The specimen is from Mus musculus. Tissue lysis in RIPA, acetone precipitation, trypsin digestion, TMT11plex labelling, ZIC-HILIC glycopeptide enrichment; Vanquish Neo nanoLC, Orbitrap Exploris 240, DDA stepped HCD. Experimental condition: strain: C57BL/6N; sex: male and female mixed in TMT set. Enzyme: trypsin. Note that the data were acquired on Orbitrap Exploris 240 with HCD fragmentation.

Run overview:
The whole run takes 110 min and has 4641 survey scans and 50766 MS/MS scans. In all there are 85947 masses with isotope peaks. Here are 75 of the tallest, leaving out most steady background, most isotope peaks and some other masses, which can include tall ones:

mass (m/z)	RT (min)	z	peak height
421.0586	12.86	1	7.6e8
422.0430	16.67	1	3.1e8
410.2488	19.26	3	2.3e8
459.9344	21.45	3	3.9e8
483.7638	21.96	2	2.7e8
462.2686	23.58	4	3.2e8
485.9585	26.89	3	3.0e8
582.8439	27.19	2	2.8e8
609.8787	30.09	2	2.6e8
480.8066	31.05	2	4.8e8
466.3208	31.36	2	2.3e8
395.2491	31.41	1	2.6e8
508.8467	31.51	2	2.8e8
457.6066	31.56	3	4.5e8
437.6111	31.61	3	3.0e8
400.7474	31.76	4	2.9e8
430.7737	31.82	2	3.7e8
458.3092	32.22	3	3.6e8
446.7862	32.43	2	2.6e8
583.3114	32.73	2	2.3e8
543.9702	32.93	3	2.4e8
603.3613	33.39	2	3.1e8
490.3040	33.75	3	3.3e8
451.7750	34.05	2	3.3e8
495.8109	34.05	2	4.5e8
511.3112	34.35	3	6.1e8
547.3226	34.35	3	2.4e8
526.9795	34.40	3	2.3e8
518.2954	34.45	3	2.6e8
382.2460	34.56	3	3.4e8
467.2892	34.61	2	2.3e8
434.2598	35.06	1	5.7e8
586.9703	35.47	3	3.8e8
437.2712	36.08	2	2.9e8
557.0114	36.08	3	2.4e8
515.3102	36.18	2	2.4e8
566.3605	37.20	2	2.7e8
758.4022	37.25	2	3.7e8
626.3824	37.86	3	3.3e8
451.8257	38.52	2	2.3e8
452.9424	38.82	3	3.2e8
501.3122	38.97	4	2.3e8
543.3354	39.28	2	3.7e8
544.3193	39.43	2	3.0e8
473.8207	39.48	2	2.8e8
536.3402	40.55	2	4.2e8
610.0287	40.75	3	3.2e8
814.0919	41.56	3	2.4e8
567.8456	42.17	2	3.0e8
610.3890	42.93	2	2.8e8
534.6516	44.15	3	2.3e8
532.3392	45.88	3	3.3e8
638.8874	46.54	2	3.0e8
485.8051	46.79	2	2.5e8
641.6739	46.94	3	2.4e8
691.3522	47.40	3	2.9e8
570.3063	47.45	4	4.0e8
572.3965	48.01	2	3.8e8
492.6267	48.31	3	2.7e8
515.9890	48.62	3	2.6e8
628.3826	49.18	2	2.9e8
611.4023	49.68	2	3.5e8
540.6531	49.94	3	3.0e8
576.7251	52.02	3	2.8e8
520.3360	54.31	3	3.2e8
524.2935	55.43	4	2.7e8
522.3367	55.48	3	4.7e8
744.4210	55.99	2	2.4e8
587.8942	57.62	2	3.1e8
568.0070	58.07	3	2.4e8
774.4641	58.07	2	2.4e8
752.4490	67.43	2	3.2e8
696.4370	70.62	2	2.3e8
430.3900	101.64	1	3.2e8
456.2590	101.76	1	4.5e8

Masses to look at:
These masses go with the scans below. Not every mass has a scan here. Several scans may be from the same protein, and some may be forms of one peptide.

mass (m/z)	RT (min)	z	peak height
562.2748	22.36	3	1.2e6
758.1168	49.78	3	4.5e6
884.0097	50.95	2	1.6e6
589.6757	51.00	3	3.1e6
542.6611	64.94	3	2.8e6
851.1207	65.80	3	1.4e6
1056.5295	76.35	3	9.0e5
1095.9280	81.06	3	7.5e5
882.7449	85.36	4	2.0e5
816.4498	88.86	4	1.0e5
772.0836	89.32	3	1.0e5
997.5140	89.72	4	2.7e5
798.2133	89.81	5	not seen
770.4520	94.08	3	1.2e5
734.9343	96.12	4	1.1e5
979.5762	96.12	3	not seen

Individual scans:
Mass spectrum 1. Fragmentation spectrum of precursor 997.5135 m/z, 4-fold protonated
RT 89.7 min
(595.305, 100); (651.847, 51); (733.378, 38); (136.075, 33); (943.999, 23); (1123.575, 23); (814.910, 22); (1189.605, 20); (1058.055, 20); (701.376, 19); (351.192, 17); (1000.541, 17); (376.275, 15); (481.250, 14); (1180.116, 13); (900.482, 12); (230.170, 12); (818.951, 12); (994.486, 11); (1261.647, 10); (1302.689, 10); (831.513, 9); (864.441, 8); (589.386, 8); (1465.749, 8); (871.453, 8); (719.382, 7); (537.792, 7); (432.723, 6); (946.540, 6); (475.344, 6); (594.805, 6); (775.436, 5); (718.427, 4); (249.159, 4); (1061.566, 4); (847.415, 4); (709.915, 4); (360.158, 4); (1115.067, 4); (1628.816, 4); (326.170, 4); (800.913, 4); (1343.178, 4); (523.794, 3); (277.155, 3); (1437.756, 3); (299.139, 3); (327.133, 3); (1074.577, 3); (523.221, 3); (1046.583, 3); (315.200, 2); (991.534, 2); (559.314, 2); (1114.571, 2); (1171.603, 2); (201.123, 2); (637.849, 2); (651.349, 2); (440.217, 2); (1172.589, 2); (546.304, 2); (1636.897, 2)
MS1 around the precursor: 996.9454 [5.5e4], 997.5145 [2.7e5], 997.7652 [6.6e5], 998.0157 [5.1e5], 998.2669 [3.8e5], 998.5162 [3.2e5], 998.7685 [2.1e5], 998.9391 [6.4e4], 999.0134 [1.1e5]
First choice: [TMT6plex]-RAEDYPIDLYYLMDLSYSMK[TMT6plex]DDLENVK[TMT6plex]
Confidence: very strong, 99%
Alternative assignments: n/a
Source protein: Integrin beta-1 (Itgb1, P09055)
Assignments: {"136.075": "imm. Y", "201.123": "internal-LS", "230.170": "whole tag", "249.159": "internal-LY-CO", "277.155": "internal-LY", "299.139": "internal-YY-CO", "326.170": "internal-PID", "327.133": "internal-YY", "351.192": "b4++", "360.158": "internal-LMD", "376.275": "y1", "432.723": "b5++", "440.217": "internal-LYY", "475.344": "y2", "481.250": "b6++", "523.221": "internal-YLMD", "537.792": "b7++", "546.304": "y10+++", "589.386": "y3", "595.305": "b8++", "651.847": "b9++", "701.376": "b4", "709.915": "y8++", "718.427": "y4", "733.378": "b10++", "775.436": "y9++", "814.910": "b11++", "818.951": "y10++", "831.513": "y5", "847.415": "b5-NH3", "864.441": "b5", "871.453": "b12++", "900.482": "y11++", "943.999": "y12++", "946.540": "y6", "991.534": "y13-H2O++", "994.486": "b14++", "1000.541": "y13++", "1046.583": "a7", "1058.055": "y14++", "1061.566": "y7", "1074.577": "b7", "1114.571": "y15-H2O++", "1115.067": "y15-NH3++", "1123.575": "y15++", "1171.603": "b8-H2O", "1180.116": "y16++", "1189.605": "b8", "1261.647": "y17++", "1302.689": "b9", "1343.178": "y18++", "1437.756": "a10", "1465.749": "b10", "1628.816": "b11", "1636.897": "y10"}

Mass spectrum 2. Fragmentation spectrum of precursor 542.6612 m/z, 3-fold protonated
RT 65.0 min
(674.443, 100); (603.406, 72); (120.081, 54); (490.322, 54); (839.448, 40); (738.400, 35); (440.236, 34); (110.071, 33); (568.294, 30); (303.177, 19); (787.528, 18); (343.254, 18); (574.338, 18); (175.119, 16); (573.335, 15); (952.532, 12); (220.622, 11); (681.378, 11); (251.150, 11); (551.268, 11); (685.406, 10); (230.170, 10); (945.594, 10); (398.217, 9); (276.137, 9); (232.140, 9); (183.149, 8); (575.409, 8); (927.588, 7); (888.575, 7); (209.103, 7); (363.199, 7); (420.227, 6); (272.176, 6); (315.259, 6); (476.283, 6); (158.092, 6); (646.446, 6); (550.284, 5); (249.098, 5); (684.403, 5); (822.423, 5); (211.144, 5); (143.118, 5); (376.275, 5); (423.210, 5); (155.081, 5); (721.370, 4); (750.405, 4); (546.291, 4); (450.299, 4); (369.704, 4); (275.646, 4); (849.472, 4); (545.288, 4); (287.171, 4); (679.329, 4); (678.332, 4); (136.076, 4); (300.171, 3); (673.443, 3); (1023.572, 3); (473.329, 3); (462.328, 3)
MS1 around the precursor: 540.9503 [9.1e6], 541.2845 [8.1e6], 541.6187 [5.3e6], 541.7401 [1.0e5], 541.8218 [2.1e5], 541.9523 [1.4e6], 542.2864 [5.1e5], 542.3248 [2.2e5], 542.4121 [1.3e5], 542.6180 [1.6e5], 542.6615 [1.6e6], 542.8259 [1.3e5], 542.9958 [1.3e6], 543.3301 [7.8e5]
First choice: [TMT6plex]-LFIALTGLQHAGR
Confidence: very strong, 99%
Alternative assignments: n/a
Source protein: Complex I assembly factor ACAD9, mitochondrial (Acad9, Q8JZN5)
Assignments: {"110.071": "imm. H", "120.081": "imm. F", "158.092": "y1-NH3", "175.119": "y1", "209.103": "internal-HA", "220.622": "y4++", "230.170": "whole tag", "232.140": "y2", "276.137": "y5-NH3++", "303.177": "y3", "315.259": "a1", "343.254": "b1", "369.704": "y7++", "420.227": "y8++", "423.210": "y4-NH3", "440.236": "y4", "462.328": "a2", "490.322": "b2", "551.268": "y5-NH3", "568.294": "y5", "575.409": "a3", "603.406": "b3", "646.446": "a4", "674.443": "b4", "681.378": "y6", "721.370": "y7-NH3", "738.400": "y7", "787.528": "b5", "822.423": "y8-NH3", "839.448": "y8", "888.575": "b6", "927.588": "b7-H2O", "945.594": "b7", "952.532": "y9", "1023.572": "y10"}

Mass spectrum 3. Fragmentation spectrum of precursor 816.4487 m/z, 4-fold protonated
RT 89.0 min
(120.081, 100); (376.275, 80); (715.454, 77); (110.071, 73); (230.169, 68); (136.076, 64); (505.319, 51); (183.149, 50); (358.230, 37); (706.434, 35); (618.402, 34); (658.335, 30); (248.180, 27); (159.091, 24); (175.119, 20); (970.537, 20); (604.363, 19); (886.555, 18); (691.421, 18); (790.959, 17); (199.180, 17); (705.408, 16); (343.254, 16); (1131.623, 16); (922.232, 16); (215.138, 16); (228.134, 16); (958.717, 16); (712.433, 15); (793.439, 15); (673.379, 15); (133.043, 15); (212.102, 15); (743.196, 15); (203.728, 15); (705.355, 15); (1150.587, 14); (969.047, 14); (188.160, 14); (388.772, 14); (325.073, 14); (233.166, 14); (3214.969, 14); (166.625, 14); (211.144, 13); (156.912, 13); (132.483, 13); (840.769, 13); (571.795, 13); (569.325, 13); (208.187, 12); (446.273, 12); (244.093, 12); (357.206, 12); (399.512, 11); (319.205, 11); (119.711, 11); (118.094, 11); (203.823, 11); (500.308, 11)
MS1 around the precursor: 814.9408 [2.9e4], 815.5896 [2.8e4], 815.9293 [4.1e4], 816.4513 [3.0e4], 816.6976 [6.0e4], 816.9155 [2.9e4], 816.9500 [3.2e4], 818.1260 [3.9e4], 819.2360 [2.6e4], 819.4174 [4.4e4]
First choice: not identified

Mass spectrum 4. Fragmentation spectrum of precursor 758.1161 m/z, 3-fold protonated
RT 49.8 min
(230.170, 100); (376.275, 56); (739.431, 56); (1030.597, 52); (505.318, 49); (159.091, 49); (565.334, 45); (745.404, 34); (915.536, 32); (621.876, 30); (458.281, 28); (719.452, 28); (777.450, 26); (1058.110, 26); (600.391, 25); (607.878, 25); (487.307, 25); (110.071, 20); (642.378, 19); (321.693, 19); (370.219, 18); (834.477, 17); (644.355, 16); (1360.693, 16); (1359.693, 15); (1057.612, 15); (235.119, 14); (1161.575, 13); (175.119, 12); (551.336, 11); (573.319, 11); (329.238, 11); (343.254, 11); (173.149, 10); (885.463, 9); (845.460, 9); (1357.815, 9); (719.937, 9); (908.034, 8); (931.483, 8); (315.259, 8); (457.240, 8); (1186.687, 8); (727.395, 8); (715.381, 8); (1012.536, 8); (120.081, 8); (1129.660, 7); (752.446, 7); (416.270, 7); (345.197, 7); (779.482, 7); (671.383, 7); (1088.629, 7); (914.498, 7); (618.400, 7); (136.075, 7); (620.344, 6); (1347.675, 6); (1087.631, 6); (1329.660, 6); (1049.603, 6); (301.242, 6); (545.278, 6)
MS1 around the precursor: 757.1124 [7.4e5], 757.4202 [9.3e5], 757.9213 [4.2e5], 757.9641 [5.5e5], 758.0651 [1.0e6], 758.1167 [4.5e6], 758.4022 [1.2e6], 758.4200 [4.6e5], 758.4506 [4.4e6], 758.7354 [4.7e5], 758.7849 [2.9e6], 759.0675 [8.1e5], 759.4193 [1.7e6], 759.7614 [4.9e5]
First choice: [TMT6plex]-IDQEGK[TMT6plex]IPVDTLEK[TMT6plex]
Confidence: very strong, 99%
Alternative assignments: n/a
Source protein: Complex I assembly factor ACAD9, mitochondrial (Acad9, Q8JZN5)
Assignments: {"230.170": "whole tag", "315.259": "a1", "343.254": "b1", "376.275": "y1", "458.281": "b2", "487.307": "y2-H2O", "505.318": "y2", "565.334": "b6++", "600.391": "y3-H2O", "618.400": "y3", "621.876": "b7++", "715.381": "b4", "719.452": "y4", "719.937": "b9++", "752.446": "precursor-NH3+++", "777.450": "b10++", "779.482": "y10++", "834.477": "y5", "908.034": "y12++", "915.536": "y6-H2O", "1030.597": "y7", "1129.660": "b6"}

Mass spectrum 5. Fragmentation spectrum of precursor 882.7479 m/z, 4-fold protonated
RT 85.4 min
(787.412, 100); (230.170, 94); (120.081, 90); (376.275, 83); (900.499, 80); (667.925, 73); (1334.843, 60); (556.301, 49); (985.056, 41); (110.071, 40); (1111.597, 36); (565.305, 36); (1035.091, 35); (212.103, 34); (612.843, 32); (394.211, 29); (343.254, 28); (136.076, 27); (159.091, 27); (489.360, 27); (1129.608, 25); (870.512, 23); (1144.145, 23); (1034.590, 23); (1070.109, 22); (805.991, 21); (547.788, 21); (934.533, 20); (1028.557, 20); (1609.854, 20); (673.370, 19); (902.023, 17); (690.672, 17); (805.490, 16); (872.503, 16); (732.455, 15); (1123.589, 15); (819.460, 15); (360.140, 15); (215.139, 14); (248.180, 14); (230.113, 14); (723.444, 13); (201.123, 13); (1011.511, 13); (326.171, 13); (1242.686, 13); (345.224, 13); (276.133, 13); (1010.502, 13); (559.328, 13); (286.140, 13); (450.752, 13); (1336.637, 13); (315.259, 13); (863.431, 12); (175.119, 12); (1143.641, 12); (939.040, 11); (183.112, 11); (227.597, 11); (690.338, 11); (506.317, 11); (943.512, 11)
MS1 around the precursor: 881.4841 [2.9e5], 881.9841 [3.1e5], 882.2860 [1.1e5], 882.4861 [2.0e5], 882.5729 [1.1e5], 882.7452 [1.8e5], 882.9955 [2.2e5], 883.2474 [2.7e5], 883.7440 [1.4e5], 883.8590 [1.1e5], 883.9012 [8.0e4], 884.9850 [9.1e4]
First choice: [TMT6plex]-LSENNIQTIFAVTEEFQPVYK[TMT6plex]ELK[TMT6plex]
Confidence: very strong, 99%
Alternative assignments: n/a
Source protein: Integrin beta-1 (Itgb1, P09055)
Assignments: {"120.081": "imm. F", "136.076": "imm. Y", "183.112": "internal-VT-H2O", "201.123": "internal-VT", "212.103": "internal-QT-H2O", "215.139": "internal-TI", "230.113": "internal-QT", "230.170": "whole tag", "276.133": "internal-FQ", "315.259": "a1", "343.254": "b1", "360.140": "internal-TEE", "376.275": "y1", "489.360": "y2", "559.328": "b3", "667.925": "y7++", "673.370": "b4", "723.444": "y8-NH3++", "787.412": "b5", "805.490": "y9++", "805.991": "y9++ isotope", "872.503": "a6", "900.499": "b6", "934.533": "y11++", "985.056": "y12++", "1028.557": "b7", "1034.590": "y13++", "1035.091": "y13++ isotope", "1070.109": "y14++", "1111.597": "b8-H2O", "1129.608": "b8", "1143.641": "y15++", "1144.145": "y15++ isotope", "1242.686": "b9", "1334.843": "y7"}

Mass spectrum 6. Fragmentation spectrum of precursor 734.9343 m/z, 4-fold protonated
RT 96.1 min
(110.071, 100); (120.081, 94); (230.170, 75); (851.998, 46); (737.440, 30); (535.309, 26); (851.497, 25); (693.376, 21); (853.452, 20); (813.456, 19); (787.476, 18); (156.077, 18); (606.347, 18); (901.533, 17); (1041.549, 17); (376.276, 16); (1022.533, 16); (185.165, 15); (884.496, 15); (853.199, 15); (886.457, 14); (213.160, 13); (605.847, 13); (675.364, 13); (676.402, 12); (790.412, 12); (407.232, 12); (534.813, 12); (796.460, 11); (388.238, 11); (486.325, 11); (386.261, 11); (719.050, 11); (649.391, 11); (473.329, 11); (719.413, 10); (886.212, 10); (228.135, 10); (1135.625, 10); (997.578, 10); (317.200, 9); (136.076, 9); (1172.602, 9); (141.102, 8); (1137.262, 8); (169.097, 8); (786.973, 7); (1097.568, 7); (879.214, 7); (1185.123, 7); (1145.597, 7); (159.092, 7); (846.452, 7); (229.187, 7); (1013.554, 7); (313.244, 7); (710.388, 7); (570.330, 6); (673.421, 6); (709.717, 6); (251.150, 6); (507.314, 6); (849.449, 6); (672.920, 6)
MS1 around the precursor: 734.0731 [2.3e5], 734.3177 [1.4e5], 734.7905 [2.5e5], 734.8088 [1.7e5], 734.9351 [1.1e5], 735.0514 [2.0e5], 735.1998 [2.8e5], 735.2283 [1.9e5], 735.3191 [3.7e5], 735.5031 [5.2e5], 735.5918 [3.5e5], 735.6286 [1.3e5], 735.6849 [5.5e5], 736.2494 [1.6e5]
First choice: [TMT6plex]-IK[TMT6plex]PLGFTEEVEVVLQFIC[Carbamidomethyl]K[TMT6plex]
Confidence: strong, 90%
Alternative assignments: n/a
Source protein: Integrin beta-1 (Itgb1, P09055)
Assignments: {"120.081": "imm. F", "230.170": "whole tag", "376.276": "y1", "649.391": "y3", "672.920": "b8++", "673.421": "b8++ isotope", "737.440": "b9++", "786.973": "b10++", "796.460": "y4", "851.497": "b11++", "851.998": "b11++ isotope"}

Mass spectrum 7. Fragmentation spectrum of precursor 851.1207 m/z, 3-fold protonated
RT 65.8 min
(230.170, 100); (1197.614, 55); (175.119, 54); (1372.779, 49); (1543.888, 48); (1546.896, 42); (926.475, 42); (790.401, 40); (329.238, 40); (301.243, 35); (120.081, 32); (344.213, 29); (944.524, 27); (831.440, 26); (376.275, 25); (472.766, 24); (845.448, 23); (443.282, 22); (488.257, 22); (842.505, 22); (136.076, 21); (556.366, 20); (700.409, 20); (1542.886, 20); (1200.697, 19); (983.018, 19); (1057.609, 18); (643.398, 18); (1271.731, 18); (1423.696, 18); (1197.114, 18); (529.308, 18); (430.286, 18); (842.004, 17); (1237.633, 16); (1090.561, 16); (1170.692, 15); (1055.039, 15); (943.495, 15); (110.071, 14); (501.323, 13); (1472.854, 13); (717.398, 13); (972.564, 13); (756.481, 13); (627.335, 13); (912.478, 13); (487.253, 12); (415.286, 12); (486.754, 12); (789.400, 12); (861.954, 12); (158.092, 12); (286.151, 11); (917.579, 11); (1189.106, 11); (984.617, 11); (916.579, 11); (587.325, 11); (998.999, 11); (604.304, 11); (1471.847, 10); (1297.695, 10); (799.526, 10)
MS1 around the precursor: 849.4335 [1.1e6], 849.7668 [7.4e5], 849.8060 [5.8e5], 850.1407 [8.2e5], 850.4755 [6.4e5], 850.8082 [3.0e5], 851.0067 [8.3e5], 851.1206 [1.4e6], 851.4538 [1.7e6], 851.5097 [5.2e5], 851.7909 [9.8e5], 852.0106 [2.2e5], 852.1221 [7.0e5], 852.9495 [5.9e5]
First choice: [TMT6plex]-NVLSLTDRGEFFNELVGQQR
Confidence: very strong, 99%
Alternative assignments: n/a
Source protein: Integrin beta-1 (Itgb1, P09055)
Assignments: {"120.081": "imm. F", "158.092": "y1-NH3", "175.119": "y1", "230.170": "whole tag", "286.151": "y2-NH3", "344.213": "b1", "415.286": "a2", "443.282": "b2", "488.257": "y4", "556.366": "b3", "587.325": "y5", "643.398": "b4", "700.409": "y6", "756.481": "b5", "790.401": "y13++", "845.448": "precursor-NH3+++", "861.954": "b13++", "926.475": "b14++", "943.495": "y8", "972.564": "b7", "983.018": "b15++", "1055.039": "y18++", "1090.561": "y9", "1237.633": "y10", "1297.695": "b10-NH3", "1423.696": "y12"}
Apparently also in the isolation window: [TMT6plex]-VTASENLLLVVASR, charge 2, m/z 851.01; its peaks: b2 430.286, b3 501.323, b5 717.398, b6 831.440, b7 944.524, y9 984.617, b8 1057.609, b9 1170.692, y11 1200.697, y12 1271.731, y13 1372.779

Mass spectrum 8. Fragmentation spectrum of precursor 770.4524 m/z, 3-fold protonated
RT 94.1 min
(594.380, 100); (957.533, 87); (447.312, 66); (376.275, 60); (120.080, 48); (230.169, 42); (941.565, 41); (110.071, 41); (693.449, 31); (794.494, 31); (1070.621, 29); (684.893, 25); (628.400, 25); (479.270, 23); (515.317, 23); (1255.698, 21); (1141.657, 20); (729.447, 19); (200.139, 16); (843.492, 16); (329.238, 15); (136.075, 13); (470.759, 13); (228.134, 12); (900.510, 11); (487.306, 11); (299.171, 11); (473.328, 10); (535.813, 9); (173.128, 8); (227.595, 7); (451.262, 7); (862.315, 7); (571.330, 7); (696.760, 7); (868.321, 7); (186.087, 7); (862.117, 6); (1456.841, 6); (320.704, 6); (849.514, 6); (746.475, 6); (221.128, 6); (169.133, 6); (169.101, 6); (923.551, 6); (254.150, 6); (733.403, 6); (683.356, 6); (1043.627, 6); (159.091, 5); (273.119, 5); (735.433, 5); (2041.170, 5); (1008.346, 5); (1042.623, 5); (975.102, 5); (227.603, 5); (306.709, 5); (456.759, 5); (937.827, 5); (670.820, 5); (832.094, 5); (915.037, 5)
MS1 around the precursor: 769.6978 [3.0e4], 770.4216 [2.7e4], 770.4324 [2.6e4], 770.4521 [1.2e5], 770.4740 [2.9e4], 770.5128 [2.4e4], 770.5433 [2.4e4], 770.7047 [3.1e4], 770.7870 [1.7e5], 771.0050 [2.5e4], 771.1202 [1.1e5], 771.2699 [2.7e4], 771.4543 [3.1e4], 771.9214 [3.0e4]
First choice: [TMT6plex]-VWITNGGLANIFTVFAK[TMT6plex]
Confidence: very strong, 99%
Alternative assignments: n/a
Source protein: Complex I assembly factor ACAD9, mitochondrial (Acad9, Q8JZN5)
Assignments: {"120.080": "imm. F", "159.091": "imm. W", "186.087": "internal-AN", "200.139": "internal-NI-CO", "228.134": "internal-NI", "230.169": "whole tag", "273.119": "internal-TNG", "299.171": "internal-LAN", "329.238": "b1", "376.275": "y1", "447.312": "y2", "515.317": "b2", "594.380": "y3", "628.400": "b3", "693.449": "y4", "729.447": "b4", "794.494": "y5", "843.492": "b5", "900.510": "b6", "923.551": "y6-H2O", "941.565": "y6", "957.533": "b7", "1042.623": "a8", "1043.627": "a8 isotope", "1070.621": "b8", "1141.657": "b9", "1255.698": "b10"}

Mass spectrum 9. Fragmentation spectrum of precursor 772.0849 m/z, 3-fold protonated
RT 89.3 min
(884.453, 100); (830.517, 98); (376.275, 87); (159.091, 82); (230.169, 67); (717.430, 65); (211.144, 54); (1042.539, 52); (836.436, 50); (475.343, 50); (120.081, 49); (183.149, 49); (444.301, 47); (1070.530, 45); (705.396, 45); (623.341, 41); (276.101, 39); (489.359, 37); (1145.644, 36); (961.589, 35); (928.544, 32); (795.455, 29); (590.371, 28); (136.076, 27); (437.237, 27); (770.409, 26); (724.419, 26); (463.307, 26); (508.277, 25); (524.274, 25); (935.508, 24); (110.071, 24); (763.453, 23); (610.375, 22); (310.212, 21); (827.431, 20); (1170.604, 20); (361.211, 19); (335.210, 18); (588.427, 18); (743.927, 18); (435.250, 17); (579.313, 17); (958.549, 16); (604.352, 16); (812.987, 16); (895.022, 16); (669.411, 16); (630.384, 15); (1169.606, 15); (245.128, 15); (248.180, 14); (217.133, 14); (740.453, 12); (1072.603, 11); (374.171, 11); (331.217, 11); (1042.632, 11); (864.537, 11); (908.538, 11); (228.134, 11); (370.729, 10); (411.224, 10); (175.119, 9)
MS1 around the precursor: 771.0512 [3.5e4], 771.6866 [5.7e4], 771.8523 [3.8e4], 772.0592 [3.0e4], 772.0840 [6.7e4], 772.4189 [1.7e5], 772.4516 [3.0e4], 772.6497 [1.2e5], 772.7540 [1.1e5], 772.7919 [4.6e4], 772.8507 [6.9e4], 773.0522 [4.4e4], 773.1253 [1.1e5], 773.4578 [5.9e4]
First choice: [TMT6plex]-MYVFGGWVPLVMDDVK[TMT6plex]
Confidence: very strong, 99%
Alternative assignments: n/a
Source protein: Host cell factor 1 (Hcfc1, Q61191)
Assignments: {"120.081": "imm. F", "136.076": "imm. Y", "159.091": "imm. W", "230.169": "whole tag", "310.212": "internal-VPL", "361.211": "b1", "376.275": "y1", "475.343": "y2", "524.274": "b2", "590.371": "y3", "623.341": "b3", "705.396": "y4", "770.409": "b4", "827.431": "b5", "836.436": "y5", "884.453": "b6", "935.508": "y6", "1042.539": "a7", "1070.530": "b7", "1145.644": "y8", "1169.606": "b8", "1170.604": "b8 isotope"}
Apparently also in the isolation window: [TMT6plex]-TLPQAEALDK[TMT6plex]VYQIDTVINLNVPFEVIK[TMT6plex], charge 5, m/z 772.45; its peaks: b2 444.301, y2 489.359, y3 588.427, b4 669.411, b5 740.453, y5 864.537, y6 961.589

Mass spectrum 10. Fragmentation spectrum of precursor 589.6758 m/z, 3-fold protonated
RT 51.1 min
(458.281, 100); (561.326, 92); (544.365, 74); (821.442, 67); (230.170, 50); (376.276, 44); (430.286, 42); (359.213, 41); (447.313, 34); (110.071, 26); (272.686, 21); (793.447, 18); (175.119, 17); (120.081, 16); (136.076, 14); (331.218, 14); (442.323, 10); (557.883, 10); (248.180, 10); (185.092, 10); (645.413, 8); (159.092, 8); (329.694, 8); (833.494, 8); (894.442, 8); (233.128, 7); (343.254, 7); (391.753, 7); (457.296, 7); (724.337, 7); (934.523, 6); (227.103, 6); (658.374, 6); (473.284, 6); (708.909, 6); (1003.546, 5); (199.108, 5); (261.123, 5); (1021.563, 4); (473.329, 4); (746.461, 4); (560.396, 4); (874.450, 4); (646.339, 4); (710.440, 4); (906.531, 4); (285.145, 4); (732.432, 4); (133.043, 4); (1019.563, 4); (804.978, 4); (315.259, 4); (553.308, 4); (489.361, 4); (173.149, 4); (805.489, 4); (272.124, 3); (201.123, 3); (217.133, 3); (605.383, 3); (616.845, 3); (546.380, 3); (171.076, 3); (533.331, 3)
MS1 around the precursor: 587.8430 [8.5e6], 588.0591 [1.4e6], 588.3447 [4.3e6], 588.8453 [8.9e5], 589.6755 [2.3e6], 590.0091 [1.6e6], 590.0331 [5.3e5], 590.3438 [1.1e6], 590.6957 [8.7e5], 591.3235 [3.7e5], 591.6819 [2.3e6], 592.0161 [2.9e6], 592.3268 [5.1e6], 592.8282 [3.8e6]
First choice: [TMT6plex]-TVMPYISTTPAK[TMT6plex]
Confidence: very strong, 99%
Alternative assignments: n/a
Source protein: Integrin beta-1 (Itgb1, P09055)
Assignments: {"136.076": "imm. Y", "199.108": "internal-TP", "201.123": "internal-IS", "230.170": "whole tag", "233.128": "internal-PY-CO", "261.123": "internal-PY", "272.686": "y3++", "331.218": "b1", "376.276": "y1", "430.286": "b2", "447.313": "y2", "533.331": "a3", "544.365": "y3", "561.326": "b3", "645.413": "y4", "658.374": "b4", "746.461": "y5", "793.447": "a5", "821.442": "b5", "833.494": "y6", "906.531": "a6", "934.523": "b6", "1003.546": "b7-H2O", "1021.563": "b7"}

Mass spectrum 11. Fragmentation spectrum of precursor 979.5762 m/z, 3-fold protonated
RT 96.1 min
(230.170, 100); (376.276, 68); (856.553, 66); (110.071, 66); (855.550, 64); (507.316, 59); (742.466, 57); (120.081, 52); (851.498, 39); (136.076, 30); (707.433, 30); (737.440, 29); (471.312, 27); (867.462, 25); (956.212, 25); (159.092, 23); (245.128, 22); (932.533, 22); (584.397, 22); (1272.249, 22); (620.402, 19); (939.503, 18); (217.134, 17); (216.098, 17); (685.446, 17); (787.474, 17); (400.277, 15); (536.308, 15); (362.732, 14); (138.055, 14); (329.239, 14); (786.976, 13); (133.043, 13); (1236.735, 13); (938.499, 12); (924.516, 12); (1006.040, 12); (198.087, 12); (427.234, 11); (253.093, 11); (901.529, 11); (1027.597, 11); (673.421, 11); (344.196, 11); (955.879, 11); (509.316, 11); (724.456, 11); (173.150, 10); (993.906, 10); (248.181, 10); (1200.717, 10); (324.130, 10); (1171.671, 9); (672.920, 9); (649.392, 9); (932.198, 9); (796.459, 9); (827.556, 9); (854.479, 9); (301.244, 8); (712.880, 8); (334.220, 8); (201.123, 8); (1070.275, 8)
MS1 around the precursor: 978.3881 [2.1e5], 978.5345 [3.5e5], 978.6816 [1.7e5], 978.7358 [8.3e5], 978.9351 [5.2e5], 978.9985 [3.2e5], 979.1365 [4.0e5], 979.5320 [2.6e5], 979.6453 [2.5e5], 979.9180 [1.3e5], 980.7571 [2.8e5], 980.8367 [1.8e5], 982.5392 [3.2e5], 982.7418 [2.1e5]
The same neutral mass as scan 6, at another charge and at about the same time. The peaks in common include that scan's b8++, b9++, b10++, b11++, y1, y3 and y4.
First choice: [TMT6plex]-IK[TMT6plex]PLGFTEEVEVVLQFIC[Carbamidomethyl]K[TMT6plex]
Confidence: very strong, 99%
Alternative assignments: n/a
Source protein: Integrin beta-1 (Itgb1, P09055)
Assignments: {"120.081": "imm. F", "133.043": "imm. C(cam)", "230.170": "whole tag", "376.276": "y1", "536.308": "y2", "649.392": "y3", "672.920": "b8++", "673.421": "b8++ isotope", "737.440": "b9++", "786.976": "b10++", "787.474": "b10++ isotope", "796.459": "y4", "851.498": "b11++", "924.516": "y5"}

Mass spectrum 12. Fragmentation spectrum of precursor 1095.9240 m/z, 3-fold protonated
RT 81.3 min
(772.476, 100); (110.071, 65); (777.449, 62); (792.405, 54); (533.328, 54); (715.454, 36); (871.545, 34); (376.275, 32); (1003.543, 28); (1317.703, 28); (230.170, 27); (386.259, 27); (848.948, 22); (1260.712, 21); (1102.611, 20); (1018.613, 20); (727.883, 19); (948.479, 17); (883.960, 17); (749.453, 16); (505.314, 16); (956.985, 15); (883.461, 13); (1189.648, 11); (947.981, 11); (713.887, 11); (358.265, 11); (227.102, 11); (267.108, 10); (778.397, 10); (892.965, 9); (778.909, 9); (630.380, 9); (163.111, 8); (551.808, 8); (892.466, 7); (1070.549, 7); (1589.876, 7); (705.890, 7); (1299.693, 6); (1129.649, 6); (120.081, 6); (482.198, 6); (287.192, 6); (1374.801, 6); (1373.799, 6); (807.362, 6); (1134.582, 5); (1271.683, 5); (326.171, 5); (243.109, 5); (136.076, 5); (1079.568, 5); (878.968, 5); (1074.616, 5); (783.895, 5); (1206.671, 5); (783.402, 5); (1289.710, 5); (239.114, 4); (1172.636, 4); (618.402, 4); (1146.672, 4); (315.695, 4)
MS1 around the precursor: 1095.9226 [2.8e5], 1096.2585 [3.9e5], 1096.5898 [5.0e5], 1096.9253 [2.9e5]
First choice: [TMT6plex]-GVFPFPEVSQHELSEINQFVGPLEK[TMT6plex]
Confidence: very strong, 99%
Alternative assignments: n/a
Source protein: Complex I assembly factor ACAD9, mitochondrial (Acad9, Q8JZN5)
Assignments: {"110.071": "imm. H", "120.081": "imm. F", "227.102": "internal-PE", "230.170": "whole tag", "239.114": "internal-HE-CO", "243.109": "internal-NQ", "267.108": "internal-HE", "287.192": "b1", "326.171": "internal-PEV", "358.265": "a2", "376.275": "y1", "386.259": "b2", "482.198": "internal-SQHE", "505.314": "y2", "533.328": "b3", "618.402": "y3", "630.380": "b4", "715.454": "y4", "727.883": "b11++", "749.453": "a5", "772.476": "y5", "777.449": "b5", "783.402": "b12-H2O++", "783.895": "b12-NH3++", "792.405": "b12++", "848.948": "b13++", "871.545": "y6", "883.461": "b14-H2O++", "883.960": "b14-H2O++ isotope", "892.466": "b14++", "892.965": "b14++ isotope", "947.981": "b15-H2O++", "948.479": "b15-NH3++", "956.985": "b15++", "1003.543": "b7", "1018.613": "y7", "1070.549": "b17++", "1074.616": "a8", "1102.611": "b8", "1129.649": "y8-NH3", "1134.582": "b18++", "1146.672": "y8", "1189.648": "b9", "1260.712": "y9", "1289.710": "a10", "1299.693": "b10-H2O", "1317.703": "b10", "1373.799": "y10", "1374.801": "y10 isotope", "1589.876": "y12"}

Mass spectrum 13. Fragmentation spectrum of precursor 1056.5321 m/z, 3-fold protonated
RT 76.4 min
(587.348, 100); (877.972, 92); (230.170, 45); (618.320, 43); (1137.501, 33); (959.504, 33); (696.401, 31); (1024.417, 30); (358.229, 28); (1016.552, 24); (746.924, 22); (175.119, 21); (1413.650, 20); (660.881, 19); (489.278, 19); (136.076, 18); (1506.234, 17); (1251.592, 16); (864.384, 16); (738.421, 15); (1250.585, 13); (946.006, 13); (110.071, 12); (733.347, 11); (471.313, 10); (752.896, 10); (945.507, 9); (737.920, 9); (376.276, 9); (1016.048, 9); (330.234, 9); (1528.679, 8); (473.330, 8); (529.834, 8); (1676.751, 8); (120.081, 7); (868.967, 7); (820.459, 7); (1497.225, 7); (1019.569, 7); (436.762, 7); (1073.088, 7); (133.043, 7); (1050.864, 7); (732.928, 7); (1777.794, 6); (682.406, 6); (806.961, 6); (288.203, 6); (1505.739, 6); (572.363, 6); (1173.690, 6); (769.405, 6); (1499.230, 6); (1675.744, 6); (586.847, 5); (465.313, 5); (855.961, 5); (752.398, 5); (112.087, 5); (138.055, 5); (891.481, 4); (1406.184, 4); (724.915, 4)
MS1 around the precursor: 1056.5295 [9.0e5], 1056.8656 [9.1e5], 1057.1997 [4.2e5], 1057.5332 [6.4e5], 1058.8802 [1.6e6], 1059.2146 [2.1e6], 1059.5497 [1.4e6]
First choice: [TMT6plex]-QITK[TMT6plex]EDFATFDYILC[Carbamidomethyl]MDESNLR
Confidence: very strong, 99%
Alternative assignments: n/a
Source protein: Low molecular weight phosphotyrosine protein phosphatase (Acp1, Q9D358)
Assignments: {"112.087": "imm. R-NH3", "120.081": "imm. F", "133.043": "imm. C(cam)", "136.076": "imm. Y", "175.119": "y1", "230.170": "whole tag", "288.203": "y2", "330.234": "a1", "358.229": "b1", "465.313": "b4++", "471.313": "b2", "489.278": "y4", "529.834": "b5++", "572.363": "b3", "587.348": "b6++", "618.320": "y5", "660.881": "b7++", "696.401": "b8++", "733.347": "y6", "737.920": "b9-H2O++", "738.421": "b9-H2O++ isotope", "746.924": "b9++", "820.459": "b10++", "864.384": "y7", "868.967": "b11-H2O++", "877.972": "b11++", "959.504": "b12++", "1016.048": "b13++", "1024.417": "y8", "1050.864": "precursor-NH3+++", "1137.501": "y9", "1173.690": "b6", "1250.585": "y10", "1251.592": "y10 isotope", "1413.650": "y11", "1497.225": "b21++", "1528.679": "y12", "1675.744": "y13", "1676.751": "y13 isotope"}

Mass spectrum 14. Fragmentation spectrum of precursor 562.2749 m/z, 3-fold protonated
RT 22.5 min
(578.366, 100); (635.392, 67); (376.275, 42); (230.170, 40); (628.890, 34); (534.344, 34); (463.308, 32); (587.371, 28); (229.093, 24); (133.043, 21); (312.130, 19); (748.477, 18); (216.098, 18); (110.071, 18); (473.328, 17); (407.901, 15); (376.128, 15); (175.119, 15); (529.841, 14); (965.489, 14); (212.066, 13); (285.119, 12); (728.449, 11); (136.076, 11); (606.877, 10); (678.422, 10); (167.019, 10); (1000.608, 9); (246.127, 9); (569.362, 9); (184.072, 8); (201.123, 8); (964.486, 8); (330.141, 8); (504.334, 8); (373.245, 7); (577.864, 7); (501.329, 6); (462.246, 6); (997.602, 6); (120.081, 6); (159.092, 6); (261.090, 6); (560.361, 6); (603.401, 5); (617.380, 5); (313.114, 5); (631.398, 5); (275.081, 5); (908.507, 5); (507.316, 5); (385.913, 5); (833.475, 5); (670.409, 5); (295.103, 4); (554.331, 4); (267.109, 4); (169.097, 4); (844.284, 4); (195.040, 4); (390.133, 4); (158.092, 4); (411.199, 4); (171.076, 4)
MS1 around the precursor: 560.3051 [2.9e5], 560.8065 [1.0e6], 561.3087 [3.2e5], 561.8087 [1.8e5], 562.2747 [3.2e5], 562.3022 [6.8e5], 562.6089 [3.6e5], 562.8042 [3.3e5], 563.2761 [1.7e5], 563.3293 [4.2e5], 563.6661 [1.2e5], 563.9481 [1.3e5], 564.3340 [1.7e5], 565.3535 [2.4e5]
First choice: C[Carbamidomethyl]NC[Carbamidomethyl]QSHGIPASPK[TMT6plex]
Confidence: strong, 90%
Alternative assignments: n/a
Source protein: Integrin beta-1 (Itgb1, P09055)
Assignments: {"110.071": "imm. H", "133.043": "a1", "230.170": "whole tag", "275.081": "b2", "376.275": "y1", "473.328": "y2", "560.361": "y3", "631.398": "y4", "728.449": "y5", "844.284": "b7"}

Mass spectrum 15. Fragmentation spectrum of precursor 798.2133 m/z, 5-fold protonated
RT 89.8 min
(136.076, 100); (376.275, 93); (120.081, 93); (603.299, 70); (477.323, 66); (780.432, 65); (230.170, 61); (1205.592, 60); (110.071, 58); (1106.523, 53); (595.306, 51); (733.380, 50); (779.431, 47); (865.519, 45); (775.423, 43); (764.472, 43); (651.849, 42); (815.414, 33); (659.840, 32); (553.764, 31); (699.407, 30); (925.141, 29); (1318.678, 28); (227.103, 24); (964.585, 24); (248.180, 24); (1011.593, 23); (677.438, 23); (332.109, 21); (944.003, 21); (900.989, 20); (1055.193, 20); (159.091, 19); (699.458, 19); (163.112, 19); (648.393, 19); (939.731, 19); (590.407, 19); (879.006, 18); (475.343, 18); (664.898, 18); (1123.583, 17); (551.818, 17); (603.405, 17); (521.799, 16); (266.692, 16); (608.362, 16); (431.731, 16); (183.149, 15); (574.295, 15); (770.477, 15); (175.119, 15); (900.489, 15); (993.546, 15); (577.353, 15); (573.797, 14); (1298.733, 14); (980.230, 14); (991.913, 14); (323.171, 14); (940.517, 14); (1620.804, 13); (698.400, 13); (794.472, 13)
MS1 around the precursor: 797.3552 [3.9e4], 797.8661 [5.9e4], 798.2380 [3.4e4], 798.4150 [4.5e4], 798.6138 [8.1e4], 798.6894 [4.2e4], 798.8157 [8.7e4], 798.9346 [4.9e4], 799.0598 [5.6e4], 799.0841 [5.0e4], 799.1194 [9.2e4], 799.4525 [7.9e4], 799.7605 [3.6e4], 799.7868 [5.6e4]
Same neutral mass as scan 1, at another charge and at about the same time. The peaks in common include that scan's b8++, b9++, b10++, y1, y2, y11++, y12++ and y15++.
First choice: [TMT6plex]-RAEDYPIDLYYLMDLSYSMK[TMT6plex]DDLENVK[TMT6plex]
Confidence: strong, 90%
Alternative assignments: n/a
Source protein: Integrin beta-1 (Itgb1, P09055)
Assignments: {"136.076": "imm. Y", "230.170": "whole tag", "376.275": "y1", "475.343": "y2", "595.306": "b8++", "651.849": "b9++", "733.380": "b10++", "900.489": "y11++", "900.989": "y11++ isotope", "944.003": "y12++", "1123.583": "y15++"}

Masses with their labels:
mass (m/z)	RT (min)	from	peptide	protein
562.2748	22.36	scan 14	C[Carbamidomethyl]NC[Carbamidomethyl]QSHGIPASPK[TMT6plex]	Itgb1
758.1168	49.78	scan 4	[TMT6plex]-IDQEGK[TMT6plex]IPVDTLEK[TMT6plex]	Acad9
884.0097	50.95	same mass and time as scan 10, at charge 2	[TMT6plex]-TVMPYISTTPAK[TMT6plex]	Itgb1
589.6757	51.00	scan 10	[TMT6plex]-TVMPYISTTPAK[TMT6plex]	Itgb1
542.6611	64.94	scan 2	[TMT6plex]-LFIALTGLQHAGR	Acad9
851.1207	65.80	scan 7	[TMT6plex]-NVLSLTDRGEFFNELVGQQR	Itgb1
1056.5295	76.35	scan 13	[TMT6plex]-QITK[TMT6plex]EDFATFDYILC[Carbamidomethyl]MDESNLR	Acp1
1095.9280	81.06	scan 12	[TMT6plex]-GVFPFPEVSQHELSEINQFVGPLEK[TMT6plex]	Acad9
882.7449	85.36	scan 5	[TMT6plex]-LSENNIQTIFAVTEEFQPVYK[TMT6plex]ELK[TMT6plex]	Itgb1
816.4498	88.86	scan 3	unassigned	-
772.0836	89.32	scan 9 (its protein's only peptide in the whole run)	[TMT6plex]-MYVFGGWVPLVMDDVK[TMT6plex]	Hcfc1 (rests on one peptide)
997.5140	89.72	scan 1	[TMT6plex]-RAEDYPIDLYYLMDLSYSMK[TMT6plex]DDLENVK[TMT6plex]	Itgb1
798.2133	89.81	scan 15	[TMT6plex]-RAEDYPIDLYYLMDLSYSMK[TMT6plex]DDLENVK[TMT6plex]	Itgb1
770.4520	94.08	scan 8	[TMT6plex]-VWITNGGLANIFTVFAK[TMT6plex]	Acad9
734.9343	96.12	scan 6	[TMT6plex]-IK[TMT6plex]PLGFTEEVEVVLQFIC[Carbamidomethyl]K[TMT6plex]	Itgb1
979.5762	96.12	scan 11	[TMT6plex]-IK[TMT6plex]PLGFTEEVEVVLQFIC[Carbamidomethyl]K[TMT6plex]	Itgb1

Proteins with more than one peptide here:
- Scans 1, 5, 6, 7, 10, 11, 14 and 15: 6 peptides of Integrin beta-1 (Itgb1, P09055). These scans cover residues 137-163, 191-202, 221-240, 326-349 and 445-476 of its 798 residues.
- Scans 2, 4, 8 and 12: 4 peptides of Complex I assembly factor ACAD9, mitochondrial (Acad9, Q8JZN5). These scans cover residues 56-80, 91-104, 216-232 and 438-450 of its 625 residues.